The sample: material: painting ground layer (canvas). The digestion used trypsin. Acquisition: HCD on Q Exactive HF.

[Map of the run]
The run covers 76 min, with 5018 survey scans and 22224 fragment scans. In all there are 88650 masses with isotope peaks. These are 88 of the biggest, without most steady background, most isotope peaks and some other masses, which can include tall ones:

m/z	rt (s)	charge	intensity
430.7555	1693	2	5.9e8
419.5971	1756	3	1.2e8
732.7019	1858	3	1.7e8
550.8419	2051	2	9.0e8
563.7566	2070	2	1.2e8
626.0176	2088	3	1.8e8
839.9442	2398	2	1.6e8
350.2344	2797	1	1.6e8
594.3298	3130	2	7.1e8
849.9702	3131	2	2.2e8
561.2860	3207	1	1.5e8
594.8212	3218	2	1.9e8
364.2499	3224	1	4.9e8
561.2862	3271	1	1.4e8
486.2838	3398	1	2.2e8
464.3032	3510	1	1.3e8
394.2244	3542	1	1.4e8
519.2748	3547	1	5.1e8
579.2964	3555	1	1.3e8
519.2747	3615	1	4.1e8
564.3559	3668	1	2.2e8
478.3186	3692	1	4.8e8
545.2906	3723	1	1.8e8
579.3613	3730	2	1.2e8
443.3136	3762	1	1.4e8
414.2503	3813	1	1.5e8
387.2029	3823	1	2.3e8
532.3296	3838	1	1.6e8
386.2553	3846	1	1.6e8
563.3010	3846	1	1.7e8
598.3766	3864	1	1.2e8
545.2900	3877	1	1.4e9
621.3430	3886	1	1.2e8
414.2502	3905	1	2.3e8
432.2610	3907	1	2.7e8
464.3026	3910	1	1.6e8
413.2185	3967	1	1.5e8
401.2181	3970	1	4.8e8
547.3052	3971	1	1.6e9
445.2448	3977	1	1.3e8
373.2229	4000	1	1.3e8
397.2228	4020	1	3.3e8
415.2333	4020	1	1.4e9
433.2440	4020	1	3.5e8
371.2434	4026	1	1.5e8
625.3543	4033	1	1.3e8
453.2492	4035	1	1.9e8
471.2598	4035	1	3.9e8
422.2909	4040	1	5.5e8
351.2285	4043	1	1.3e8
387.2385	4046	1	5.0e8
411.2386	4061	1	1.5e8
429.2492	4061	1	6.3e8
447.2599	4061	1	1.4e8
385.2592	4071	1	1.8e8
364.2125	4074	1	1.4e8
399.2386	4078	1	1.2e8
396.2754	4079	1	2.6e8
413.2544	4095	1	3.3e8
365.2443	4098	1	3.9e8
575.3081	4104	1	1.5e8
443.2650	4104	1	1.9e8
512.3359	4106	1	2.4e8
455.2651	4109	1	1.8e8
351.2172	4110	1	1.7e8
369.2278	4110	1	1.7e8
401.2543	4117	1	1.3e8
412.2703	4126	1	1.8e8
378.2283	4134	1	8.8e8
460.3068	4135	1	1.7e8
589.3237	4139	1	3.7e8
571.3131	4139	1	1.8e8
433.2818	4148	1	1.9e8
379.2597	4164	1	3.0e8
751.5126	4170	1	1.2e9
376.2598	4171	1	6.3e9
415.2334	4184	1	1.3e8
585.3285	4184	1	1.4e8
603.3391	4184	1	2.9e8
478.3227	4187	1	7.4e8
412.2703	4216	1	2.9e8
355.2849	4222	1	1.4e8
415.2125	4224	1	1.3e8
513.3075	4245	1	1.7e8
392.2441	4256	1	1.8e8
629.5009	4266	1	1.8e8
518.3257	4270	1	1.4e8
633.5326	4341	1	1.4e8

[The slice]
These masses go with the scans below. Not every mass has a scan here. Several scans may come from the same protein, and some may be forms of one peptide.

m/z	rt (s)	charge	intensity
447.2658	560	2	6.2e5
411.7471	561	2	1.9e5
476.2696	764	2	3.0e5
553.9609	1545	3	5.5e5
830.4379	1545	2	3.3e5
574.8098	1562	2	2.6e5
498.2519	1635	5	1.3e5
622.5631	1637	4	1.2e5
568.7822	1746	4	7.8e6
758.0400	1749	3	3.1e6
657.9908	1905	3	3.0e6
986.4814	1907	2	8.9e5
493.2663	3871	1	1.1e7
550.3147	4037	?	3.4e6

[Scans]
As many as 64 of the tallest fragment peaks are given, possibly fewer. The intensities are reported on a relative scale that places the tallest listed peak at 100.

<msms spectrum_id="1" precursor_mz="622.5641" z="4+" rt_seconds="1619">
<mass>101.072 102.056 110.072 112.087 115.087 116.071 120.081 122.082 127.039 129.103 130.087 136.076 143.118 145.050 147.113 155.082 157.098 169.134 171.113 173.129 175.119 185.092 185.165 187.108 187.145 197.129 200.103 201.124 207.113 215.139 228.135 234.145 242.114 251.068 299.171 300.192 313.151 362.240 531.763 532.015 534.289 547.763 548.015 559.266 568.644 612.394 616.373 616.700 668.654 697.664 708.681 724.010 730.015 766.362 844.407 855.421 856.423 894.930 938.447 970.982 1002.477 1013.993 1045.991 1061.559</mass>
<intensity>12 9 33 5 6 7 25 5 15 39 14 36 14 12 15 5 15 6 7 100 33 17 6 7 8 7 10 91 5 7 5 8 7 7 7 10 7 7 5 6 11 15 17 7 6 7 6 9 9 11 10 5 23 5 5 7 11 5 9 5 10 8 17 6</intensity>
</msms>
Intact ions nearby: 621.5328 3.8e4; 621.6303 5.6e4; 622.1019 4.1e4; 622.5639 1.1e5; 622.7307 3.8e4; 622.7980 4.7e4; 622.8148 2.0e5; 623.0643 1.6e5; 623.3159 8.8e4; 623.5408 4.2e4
Ion assignments: 173.129 [a2]; 201.124 [b2]; 129.103 [y1-H2O]; 110.072 [immonium H]; 730.015 [y21^3+]; 548.015 [y21^4+ iso1]; 185.092 [internal PS]; 1045.991 [y20^2+]; 147.113 [y1]; 547.763 [y21^4+]; 157.098 [internal GV]; 130.087 [y1-NH3]; 534.289 [y5]; 697.664 [y20^3+]; 300.192 [b3]; 1002.477 [y19^2+]; 938.447 [y17^2+]; 668.654 [y19^3+]; 102.056 [immonium E]; 234.145 [y2]; 1013.993 [y20-CH4SO^2+]; 313.151 [internal PSGA]; 197.129 [internal VP]; 242.114 [internal PSG]; 362.240 [y3]; 169.134 [internal VP-CO]; 766.362 [y13^2+]; 894.930 [y16^2+]; 844.407 [y15^2+]; 112.087 [immonium R-NH3]
Possible sequences:
- SIVPSGASTGVHEALEM(+15.99)RDGDKSK | 0.99
Source protein: Enolase 1 (ENO1, P00924, Saccharomyces cerevisiae)

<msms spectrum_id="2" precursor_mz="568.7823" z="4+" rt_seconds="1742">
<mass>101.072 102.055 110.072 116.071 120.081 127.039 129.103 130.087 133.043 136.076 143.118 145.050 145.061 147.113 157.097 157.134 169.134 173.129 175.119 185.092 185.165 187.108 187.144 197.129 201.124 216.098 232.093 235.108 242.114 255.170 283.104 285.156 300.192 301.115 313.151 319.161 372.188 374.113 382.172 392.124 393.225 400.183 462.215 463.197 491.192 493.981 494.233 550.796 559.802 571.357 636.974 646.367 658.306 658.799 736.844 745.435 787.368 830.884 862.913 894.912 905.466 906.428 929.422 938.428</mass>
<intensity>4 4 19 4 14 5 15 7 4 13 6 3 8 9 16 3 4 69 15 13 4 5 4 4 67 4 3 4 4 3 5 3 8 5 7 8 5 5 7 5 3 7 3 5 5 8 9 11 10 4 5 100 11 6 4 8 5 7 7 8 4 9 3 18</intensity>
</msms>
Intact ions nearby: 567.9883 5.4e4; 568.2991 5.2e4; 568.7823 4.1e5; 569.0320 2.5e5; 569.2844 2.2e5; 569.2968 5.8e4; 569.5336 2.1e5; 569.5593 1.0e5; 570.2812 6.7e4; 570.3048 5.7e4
Compared with scan 1, this peptide measures about 215.13 Da lighter. Shared peaks include that scan's b2, b3 and y1. Moved by the same mass, divided by the ion's charge: scan 1's y5 to 319.161 (y3 here), y13^2+ to 658.799 (y11^2+ here), y15^2+ to 736.844 (y13^2+ here), y16^2+ to 787.368 (y14^2+ here), y17^2+ to 830.884 (y15^2+ here).
Ion assignments: 173.129 [a2]; 201.124 [b2]; 110.072 [immonium H]; 938.428 [y18^2+]; 129.103 [y1-H2O]; 658.306 [y19^3+]; 906.428 [y18-CH4SO^2+]; 147.113 [y1]; 494.233 [y19^4+ iso1]; 319.161 [y3]; 493.981 [y19^4+]; 300.192 [b3]; 894.912 [y17^2+]; 130.087 [y1-NH3]; 830.884 [y15^2+]; 400.183 [internal PSGAS]; 862.913 [y17-CH4SO^2+]; 313.151 [internal PSGA]; 658.799 [y11^2+]; 787.368 [y14^2+]; 102.055 [immonium E]; 242.114 [internal PSG]; 736.844 [y13^2+]; 216.098 [internal SGA]; 929.422 [y18-H2O^2+]
Possible sequences:
- SIVPSGASTGVHEALEM(+15.99)RDGDK | 0.90
Source protein: Enolase 1 (ENO1, P00924, Saccharomyces cerevisiae)

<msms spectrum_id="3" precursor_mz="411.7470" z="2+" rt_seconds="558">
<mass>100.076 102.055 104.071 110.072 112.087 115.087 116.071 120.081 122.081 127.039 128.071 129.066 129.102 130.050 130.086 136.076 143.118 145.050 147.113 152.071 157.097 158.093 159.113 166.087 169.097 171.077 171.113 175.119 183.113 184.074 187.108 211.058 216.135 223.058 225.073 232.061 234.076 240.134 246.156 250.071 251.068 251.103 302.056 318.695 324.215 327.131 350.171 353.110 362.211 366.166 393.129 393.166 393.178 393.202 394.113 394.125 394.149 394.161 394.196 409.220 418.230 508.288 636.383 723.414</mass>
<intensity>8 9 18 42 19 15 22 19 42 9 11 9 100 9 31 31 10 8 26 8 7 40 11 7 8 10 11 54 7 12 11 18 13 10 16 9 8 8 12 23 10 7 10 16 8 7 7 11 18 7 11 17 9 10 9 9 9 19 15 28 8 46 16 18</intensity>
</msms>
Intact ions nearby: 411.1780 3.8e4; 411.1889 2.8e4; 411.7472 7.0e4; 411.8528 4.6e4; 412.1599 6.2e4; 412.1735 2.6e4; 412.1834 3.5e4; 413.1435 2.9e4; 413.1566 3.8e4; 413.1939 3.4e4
Ion assignments: 175.119 [y1]; 508.288 [y4]; 158.093 [y1-NH3]; 136.076 [immonium Y]; 409.220 [y3]; 112.087 [immonium R-NH3]; 362.211 [y6^2+]; 723.414 [y6]; 636.383 [y5]; 318.695 [y5^2+]; 246.156 [y2]; 187.108 [b2]; 159.113 [a2]; 169.097 [b2-H2O]
Possible sequences:
- VSKVYAR | 0.99
Source protein: Enolase 1 (ENO1, P00924, Saccharomyces cerevisiae) (or a close relative)

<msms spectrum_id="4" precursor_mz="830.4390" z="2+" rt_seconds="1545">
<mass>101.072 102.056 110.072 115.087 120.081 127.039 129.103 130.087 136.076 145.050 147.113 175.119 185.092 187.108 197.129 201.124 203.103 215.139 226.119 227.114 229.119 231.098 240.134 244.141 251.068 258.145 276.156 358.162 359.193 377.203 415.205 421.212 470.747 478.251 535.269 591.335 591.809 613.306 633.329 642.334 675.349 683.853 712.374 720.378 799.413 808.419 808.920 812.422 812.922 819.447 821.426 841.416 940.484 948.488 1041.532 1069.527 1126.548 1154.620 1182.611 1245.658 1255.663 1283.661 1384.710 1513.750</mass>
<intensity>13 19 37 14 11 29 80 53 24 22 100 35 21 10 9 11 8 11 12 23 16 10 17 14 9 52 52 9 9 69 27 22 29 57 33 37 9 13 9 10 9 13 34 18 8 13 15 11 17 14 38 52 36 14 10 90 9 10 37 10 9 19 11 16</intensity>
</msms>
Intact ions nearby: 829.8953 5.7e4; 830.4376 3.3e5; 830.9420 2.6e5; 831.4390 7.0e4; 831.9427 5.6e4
Ion assignments: 147.113 [y1]; 1069.527 [b10]; 129.103 [y1-H2O]; 377.203 [y3]; 478.251 [y4]; 130.087 [y1-NH3]; 258.145 [y2-H2O]; 841.416 [b8]; 276.156 [y2]; 821.426 [p-H2O^2+]; 1182.611 [b11]; 591.335 [y5]; 940.484 [b9]; 712.374 [b7]; 535.269 [b10^2+]; 470.747 [b9^2+]; 415.205 [b4]; 227.114 [b2-NH3]; 421.212 [b8^2+]; 185.092 [internal TT-H2O]; 102.056 [immonium E]; 1283.661 [b12]; 720.378 [y6]; 1513.750 [b14]; 229.119 [internal VE]; 948.488 [y8]; 244.141 [b2]; 819.447 [y7]; 683.853 [b13-H2O^2+]; 613.306 [b6]; 201.124 [internal TV]; 1384.710 [b13]; 215.139 [internal LT]; 1245.658 [y11]; 1154.620 [a11]; 1041.532 [a10]; 642.334 [b12^2+]; 231.098 [internal TE]; 197.129 [internal LT-H2O]; 1255.663 [a12]; 633.329 [b12-H2O^2+]; 358.162 [internal EVE]; 359.193 [y3-H2O]; 591.809 [b11^2+]; 203.103 [internal TT]
Possible sequences:
- SRGNPTVEVELTTEK | 0.99
Source protein: Enolase 1 (ENO1, P00924, Saccharomyces cerevisiae) (or a close relative)

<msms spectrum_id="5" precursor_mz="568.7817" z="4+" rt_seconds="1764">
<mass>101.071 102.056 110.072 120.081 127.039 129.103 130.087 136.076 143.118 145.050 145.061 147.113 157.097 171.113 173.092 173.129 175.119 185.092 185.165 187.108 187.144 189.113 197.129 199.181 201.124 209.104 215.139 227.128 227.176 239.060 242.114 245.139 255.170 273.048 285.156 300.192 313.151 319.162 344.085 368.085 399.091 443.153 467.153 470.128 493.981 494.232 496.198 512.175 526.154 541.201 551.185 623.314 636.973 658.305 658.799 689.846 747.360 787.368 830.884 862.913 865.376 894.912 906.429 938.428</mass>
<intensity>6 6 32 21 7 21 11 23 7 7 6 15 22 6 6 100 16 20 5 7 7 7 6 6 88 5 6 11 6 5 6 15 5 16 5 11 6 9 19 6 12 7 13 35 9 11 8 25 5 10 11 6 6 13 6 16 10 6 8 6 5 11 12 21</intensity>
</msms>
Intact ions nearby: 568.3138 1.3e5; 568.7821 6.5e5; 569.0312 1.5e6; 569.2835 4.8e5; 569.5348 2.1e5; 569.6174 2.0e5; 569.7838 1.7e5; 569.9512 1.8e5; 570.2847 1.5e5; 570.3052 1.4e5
Same precursor as scan 2 and at about the same time. Recurring here: scan 2's y3, y11^2+, y14^2+, y15^2+, y17^2+, y18^2+, y19^3+ and y19^4+.
Ion assignments: 173.129 [a2]; 201.124 [b2]; 110.072 [immonium H]; 938.428 [y18^2+]; 129.103 [y1-H2O]; 147.113 [y1]; 658.305 [y19^3+]; 906.429 [y18-CH4SO^2+]; 494.232 [y19^4+ iso1]; 894.912 [y17^2+]; 300.192 [b3]; 130.087 [y1-NH3]; 493.981 [y19^4+]; 319.162 [y3]; 830.884 [y15^2+]; 658.799 [y11^2+]; 102.056 [immonium E]; 313.151 [internal PSGA]; 862.913 [y17-CH4SO^2+]; 242.114 [internal PSG]; 787.368 [y14^2+]
Possible sequences:
- SIVPSGASTGVHEALEM(+15.99)RDGDK | 0.90
Source protein: Enolase 1 (ENO1, P00924, Saccharomyces cerevisiae)

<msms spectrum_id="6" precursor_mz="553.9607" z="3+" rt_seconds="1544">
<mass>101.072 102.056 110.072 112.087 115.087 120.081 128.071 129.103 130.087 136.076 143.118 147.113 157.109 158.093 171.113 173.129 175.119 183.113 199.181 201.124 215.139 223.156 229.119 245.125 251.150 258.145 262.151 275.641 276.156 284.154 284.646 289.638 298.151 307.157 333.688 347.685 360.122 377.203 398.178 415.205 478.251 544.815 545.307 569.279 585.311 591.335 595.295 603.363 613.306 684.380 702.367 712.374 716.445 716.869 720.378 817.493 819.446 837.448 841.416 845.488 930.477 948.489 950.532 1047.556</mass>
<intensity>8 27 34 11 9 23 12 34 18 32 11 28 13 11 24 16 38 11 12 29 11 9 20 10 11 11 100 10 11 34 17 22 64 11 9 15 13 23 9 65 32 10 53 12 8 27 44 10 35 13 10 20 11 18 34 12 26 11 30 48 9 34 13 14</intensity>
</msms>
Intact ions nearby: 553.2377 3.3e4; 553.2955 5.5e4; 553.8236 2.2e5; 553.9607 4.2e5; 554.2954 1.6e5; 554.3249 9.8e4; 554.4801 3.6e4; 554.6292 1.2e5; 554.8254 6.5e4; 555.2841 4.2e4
Same neutral mass as scan 4, in a different charge state and at about the same time. Recurring here: scan 4's y1, y2, y3, y4, y5, y6, y7 and y8.
Ion assignments: 415.205 [b4]; 298.151 [b6-H2O^2+]; 595.295 [b6-H2O]; 613.306 [b6]; 720.378 [y6]; 948.489 [y8]; 129.103 [y1-H2O]; 478.251 [y4]; 841.416 [b8]; 201.124 [internal TV]; 147.113 [y1]; 102.056 [immonium E]; 591.335 [y5]; 819.446 [y7]; 377.203 [y3]; 229.119 [internal VE]; 712.374 [b7]; 130.087 [y1-NH3]; 173.129 [internal TV-CO]; 347.685 [b7-H2O^2+]; 1047.556 [y9]; 684.380 [a7]; 112.087 [immonium R-NH3]; 258.145 [y2-H2O]; 183.113 [internal TV-H2O]; 276.156 [y2]; 215.139 [internal LT]; 307.157 [b6^2+]; 702.367 [y6-H2O]; 398.178 [b4-NH3]; 930.477 [y8-H2O]; 585.311 [a6]
Possible sequences:
- SRGNPTVEVELTTEK | 0.99
Source protein: Enolase 1 (ENO1, P00924, Saccharomyces cerevisiae) (or a close relative)

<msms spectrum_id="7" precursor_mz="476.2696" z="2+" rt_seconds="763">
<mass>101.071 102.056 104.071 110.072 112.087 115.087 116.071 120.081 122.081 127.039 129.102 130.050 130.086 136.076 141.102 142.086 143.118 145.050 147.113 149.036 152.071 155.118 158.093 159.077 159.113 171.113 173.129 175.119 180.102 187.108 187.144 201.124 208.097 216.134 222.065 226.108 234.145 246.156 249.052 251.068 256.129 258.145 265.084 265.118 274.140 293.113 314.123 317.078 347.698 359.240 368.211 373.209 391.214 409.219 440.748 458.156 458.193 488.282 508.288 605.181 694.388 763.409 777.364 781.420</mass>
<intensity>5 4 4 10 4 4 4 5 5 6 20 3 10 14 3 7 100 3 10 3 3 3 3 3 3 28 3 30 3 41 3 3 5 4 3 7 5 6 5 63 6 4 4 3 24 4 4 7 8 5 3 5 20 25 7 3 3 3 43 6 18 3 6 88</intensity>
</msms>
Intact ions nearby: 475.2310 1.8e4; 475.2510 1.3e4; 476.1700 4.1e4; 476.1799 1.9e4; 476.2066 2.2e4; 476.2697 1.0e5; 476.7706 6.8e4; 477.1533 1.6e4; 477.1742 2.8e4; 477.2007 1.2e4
Against scan 3, the neutral mass is about 129.05 Da heavier. The peaks in common include that scan's y1, y2, y3 and y4.
Ion assignments: 143.118 [a2]; 781.420 [y6]; 508.288 [y4]; 187.108 [internal VS]; 175.119 [y1]; 171.113 [b2]; 409.219 [y3]; 274.140 [internal SK(+58.01)]; 391.214 [y6^2+]; 694.388 [y5]; 136.076 [immonium Y]; 347.698 [y5^2+]; 440.748 [y7^2+]; 246.156 [y2]; 256.129 [internal SK(+58.01)-H2O]; 373.209 [internal VSK(+58.01)]; 258.145 [b3]; 112.087 [immonium R-NH3]; 159.113 [internal VS-CO]; 158.093 [y1-NH3]; 763.409 [y6-H2O]
Possible sequences:
- AVSK(+58.01)VYAR | 0.75
- another sequence or form | 0.25
Source protein: Enolase 1 (ENO1, P00924, Saccharomyces cerevisiae) (or a close relative), if the peptide is right

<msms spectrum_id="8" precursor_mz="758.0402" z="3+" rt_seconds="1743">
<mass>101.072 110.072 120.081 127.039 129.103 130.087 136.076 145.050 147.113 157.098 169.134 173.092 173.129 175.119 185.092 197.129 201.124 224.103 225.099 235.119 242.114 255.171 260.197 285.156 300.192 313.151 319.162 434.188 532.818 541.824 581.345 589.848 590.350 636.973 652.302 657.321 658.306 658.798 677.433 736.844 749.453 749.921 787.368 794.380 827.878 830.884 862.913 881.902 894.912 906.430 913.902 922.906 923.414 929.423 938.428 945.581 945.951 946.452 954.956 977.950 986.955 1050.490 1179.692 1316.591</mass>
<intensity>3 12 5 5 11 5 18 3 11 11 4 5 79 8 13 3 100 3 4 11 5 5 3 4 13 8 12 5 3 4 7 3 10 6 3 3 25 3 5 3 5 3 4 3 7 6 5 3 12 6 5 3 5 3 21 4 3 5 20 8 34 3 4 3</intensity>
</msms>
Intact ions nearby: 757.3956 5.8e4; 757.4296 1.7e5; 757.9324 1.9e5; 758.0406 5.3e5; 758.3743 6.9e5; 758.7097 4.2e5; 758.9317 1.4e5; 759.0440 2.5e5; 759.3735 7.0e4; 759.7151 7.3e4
Same neutral mass as scan 5, at another charge and at about the same time. The peaks in common include scan 5's y1, y3, y11^2+, y14^2+, y15^2+, y17^2+, y18^2+ and y19^3+.
Ion assignments: 201.124 [b2]; 173.129 [a2]; 986.955 [y19^2+]; 658.306 [y19^3+]; 938.428 [y18^2+]; 954.956 [y19-CH4SO^2+]; 300.192 [b3]; 185.092 [internal PS]; 894.912 [y17^2+]; 110.072 [immonium H]; 319.162 [y3]; 129.103 [y1-H2O]; 147.113 [y1]; 157.098 [internal GV]; 313.151 [internal PSGA]; 977.950 [y19-H2O^2+]; 906.430 [y18-CH4SO^2+]; 830.884 [y15^2+]; 130.087 [y1-NH3]; 242.114 [internal PSG]; 862.913 [y17-CH4SO^2+]; 434.188 [y4]; 169.134 [internal VP-CO]; 787.368 [y14^2+]; 929.423 [y18-H2O^2+]; 1050.490 [y9]; 197.129 [internal VP]; 736.844 [y13^2+]; 1316.591 [y11]; 658.798 [y11^2+]; 224.103 [internal PSG-H2O]
Possible sequences:
- SIVPSGASTGVHEALEM(+15.99)RDGDK | 0.99
Source protein: Enolase 1 (ENO1, P00924, Saccharomyces cerevisiae)

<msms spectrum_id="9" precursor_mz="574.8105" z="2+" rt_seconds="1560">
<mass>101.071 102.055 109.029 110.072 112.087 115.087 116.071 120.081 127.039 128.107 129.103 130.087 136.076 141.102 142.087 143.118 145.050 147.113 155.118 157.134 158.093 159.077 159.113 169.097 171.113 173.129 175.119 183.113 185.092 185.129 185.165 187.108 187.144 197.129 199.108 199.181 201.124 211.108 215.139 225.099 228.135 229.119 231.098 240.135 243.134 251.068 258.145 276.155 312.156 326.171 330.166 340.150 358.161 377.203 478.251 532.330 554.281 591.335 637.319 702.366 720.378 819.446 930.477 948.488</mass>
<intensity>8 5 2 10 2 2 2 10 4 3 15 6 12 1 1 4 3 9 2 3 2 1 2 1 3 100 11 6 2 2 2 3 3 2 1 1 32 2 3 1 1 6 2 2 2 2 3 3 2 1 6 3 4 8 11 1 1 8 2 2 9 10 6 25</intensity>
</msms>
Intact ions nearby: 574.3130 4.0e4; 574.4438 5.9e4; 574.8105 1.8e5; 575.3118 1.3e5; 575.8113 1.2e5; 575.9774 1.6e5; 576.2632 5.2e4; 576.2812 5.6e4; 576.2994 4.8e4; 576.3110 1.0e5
Against scan 6, this peptide measures about 511.25 Da lighter. Shared peaks include scan 6's y1, y2, y3, y4, y5, y6, y7 and y8. Moved by the same mass: that scan's b7 to 201.124 (b2 here), b8 to 330.166 (b3 here).
Ion assignments: 173.129 [a2]; 201.124 [b2]; 948.488 [y8]; 129.103 [y1-H2O]; 478.251 [y4]; 819.446 [y7]; 720.378 [y6]; 147.113 [y1]; 377.203 [y3]; 591.335 [y5]; 229.119 [internal VE]; 330.166 [b3]; 130.087 [y1-NH3]; 930.477 [y8-H2O]; 183.113 [b2-H2O]; 102.055 [immonium E]; 358.161 [internal EVE]; 258.145 [y2-H2O]; 215.139 [internal LT]; 276.155 [y2]; 187.144 [internal LT-CO]; 340.150 [internal EVE-H2O]; 211.108 [internal VE-H2O]; 702.366 [y6-H2O]; 197.129 [internal LT-H2O]; 243.134 [internal EL]; 231.098 [internal TE]; 312.156 [b3-H2O]
Possible sequences:
- TVEVELTTEK | 0.99
Source protein: Enolase 1 (ENO1, P00924, Saccharomyces cerevisiae) (or a close relative)

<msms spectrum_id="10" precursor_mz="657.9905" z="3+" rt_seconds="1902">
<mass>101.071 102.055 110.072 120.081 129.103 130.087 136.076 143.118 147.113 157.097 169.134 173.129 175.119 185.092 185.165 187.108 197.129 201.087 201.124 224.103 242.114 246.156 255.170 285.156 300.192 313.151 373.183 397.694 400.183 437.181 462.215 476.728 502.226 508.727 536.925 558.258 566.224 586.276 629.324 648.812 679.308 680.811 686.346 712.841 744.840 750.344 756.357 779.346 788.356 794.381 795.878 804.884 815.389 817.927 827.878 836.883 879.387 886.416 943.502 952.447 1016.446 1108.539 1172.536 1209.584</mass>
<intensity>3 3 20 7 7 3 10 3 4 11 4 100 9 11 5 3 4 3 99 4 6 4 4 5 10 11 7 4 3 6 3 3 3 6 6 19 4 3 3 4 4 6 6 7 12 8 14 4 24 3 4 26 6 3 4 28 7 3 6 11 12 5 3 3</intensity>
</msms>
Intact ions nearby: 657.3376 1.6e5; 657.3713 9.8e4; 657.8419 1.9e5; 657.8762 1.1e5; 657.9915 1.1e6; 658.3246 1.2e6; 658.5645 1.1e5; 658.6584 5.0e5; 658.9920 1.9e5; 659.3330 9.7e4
Compared with scan 5, this peptide measures about 300.15 Da lighter. Recurring here: that scan's b2 and b3. Moved by the same mass, divided by the ion's charge: scan 5's y11^2+ to 508.727 (y8^2+ here), y15^2+ to 680.811 (y12^2+ here), y17^2+ to 744.840 (y14^2+ here), y18^2+ to 788.356 (y15^2+ here).
Ion assignments: 173.129 [a2]; 201.124 [b2]; 836.883 [y16^2+]; 804.884 [y16-CH4SO^2+]; 788.356 [y15^2+]; 110.072 [immonium H]; 558.258 [y9^2+]; 756.357 [y15-CH4SO^2+]; 744.840 [y14^2+]; 1016.446 [y8]; 157.097 [internal GV]; 952.447 [y8-CH4SO]; 185.092 [internal PS]; 313.151 [internal PSGA]; 300.192 [b3]; 750.344 [y6]; 712.841 [y14-CH4SO^2+]; 879.387 [y7]; 129.103 [internal GV-CO]; 373.183 [y3-CH4SO]; 815.389 [y7-CH4SO]; 242.114 [internal PSG]; 437.181 [y3]; 508.727 [y8^2+]; 686.346 [y6-CH4SO]; 680.811 [y12^2+]; 1108.539 [y10-CH4SO]; 779.346 [y15-H2O^2+]; 566.224 [y4]; 224.103 [internal PSG-H2O]; 679.308 [y5]; 827.878 [y16-H2O^2+]; 648.812 [y12-CH4SO^2+]; 169.134 [internal VP-CO]; 197.129 [internal VP]; 1172.536 [y10]; 886.416 [y17^2+]; 1209.584 [y11-CH4SO]; 476.728 [y8-CH4SO^2+]; 400.183 [internal PSGAS]; 201.087 [internal EA]; 502.226 [y4-CH4SO]; 102.055 [immonium E]
Possible sequences:
- SIVPSGASTGVHEALEM(+15.99)RD | 0.99
Source protein: Enolase 1 (ENO1, P00924, Saccharomyces cerevisiae) (or a close relative)

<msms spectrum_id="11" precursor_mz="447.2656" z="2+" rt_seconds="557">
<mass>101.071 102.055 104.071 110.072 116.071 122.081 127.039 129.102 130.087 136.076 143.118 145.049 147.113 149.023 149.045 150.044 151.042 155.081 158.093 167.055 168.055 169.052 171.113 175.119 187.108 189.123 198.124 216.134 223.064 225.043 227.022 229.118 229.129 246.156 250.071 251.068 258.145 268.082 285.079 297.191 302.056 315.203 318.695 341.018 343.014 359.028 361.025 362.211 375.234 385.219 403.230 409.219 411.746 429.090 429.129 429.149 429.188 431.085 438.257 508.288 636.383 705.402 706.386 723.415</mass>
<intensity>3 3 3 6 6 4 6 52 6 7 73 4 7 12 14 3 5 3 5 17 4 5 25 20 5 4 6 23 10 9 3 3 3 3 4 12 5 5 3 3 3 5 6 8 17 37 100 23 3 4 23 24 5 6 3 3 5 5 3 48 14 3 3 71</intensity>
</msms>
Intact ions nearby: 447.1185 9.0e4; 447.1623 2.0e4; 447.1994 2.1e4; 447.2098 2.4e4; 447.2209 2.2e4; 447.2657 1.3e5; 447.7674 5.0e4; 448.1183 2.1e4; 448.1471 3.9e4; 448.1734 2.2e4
Against scan 3, this peptide measures about 71.04 Da heavier. The two peak together, so the shorter may have broken off the longer in the ion source. Shared peaks include scan 3's y1, y2, y3, y4, y5, y5^2+, y6 and y6^2+. Shifted by that mass: scan 3's b2 to 258.145 (b3 here).
Ion assignments: 143.118 [a2]; 723.415 [y6]; 508.288 [y4]; 171.113 [b2]; 409.219 [y3]; 216.134 [internal SK]; 362.211 [y6^2+]; 403.230 [y7-NH3^2+]; 175.119 [y1]; 636.383 [y5]; 136.076 [immonium Y]; 318.695 [y5^2+]; 198.124 [internal SK-H2O]; 158.093 [y1-NH3]; 411.746 [y7^2+]; 187.108 [internal VS]; 315.203 [internal VSK]; 258.145 [b3]; 246.156 [y2]; 705.402 [y6-H2O]; 297.191 [internal VSK-H2O]; 438.257 [p-H2O^2+]; 229.129 [y2-NH3]; 706.386 [y6-NH3]
Possible sequences:
- AVSKVYAR | 0.99
Source protein: Enolase 1 (ENO1, P00924, Saccharomyces cerevisiae) (or a close relative)

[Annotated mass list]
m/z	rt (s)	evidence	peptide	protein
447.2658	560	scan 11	AVSKVYAR	ENO1 (or a close relative)
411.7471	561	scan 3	VSKVYAR	ENO1 (or a close relative)
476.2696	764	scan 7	AVSK(+58.01)VYAR (uncertain)	ENO1 (or a close relative), if the peptide is right
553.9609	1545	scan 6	SRGNPTVEVELTTEK	ENO1 (or a close relative)
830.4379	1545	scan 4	SRGNPTVEVELTTEK	ENO1 (or a close relative)
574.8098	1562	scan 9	TVEVELTTEK	ENO1 (or a close relative)
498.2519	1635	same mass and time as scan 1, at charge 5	SIVPSGASTGVHEALEM(+15.99)RDGDKSK	ENO1
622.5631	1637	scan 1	SIVPSGASTGVHEALEM(+15.99)RDGDKSK	ENO1
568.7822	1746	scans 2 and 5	SIVPSGASTGVHEALEM(+15.99)RDGDK	ENO1
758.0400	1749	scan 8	SIVPSGASTGVHEALEM(+15.99)RDGDK	ENO1
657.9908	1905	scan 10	SIVPSGASTGVHEALEM(+15.99)RD	ENO1 (or a close relative)
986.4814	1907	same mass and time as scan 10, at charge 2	SIVPSGASTGVHEALEM(+15.99)RD	ENO1 (or a close relative)
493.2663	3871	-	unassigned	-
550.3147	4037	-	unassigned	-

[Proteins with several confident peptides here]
- Scans 1, 2, 3, 4, 5, 6, 8, 9, 10 and 11: 7 peptides of Enolase 1 (ENO1, P00924, Saccharomyces cerevisiae). These scans cover residues 2-9, 14-28 and 33-56 of its 437 residues. 5 of the peptides could also come from a close relative. Scan 7 may belong here too.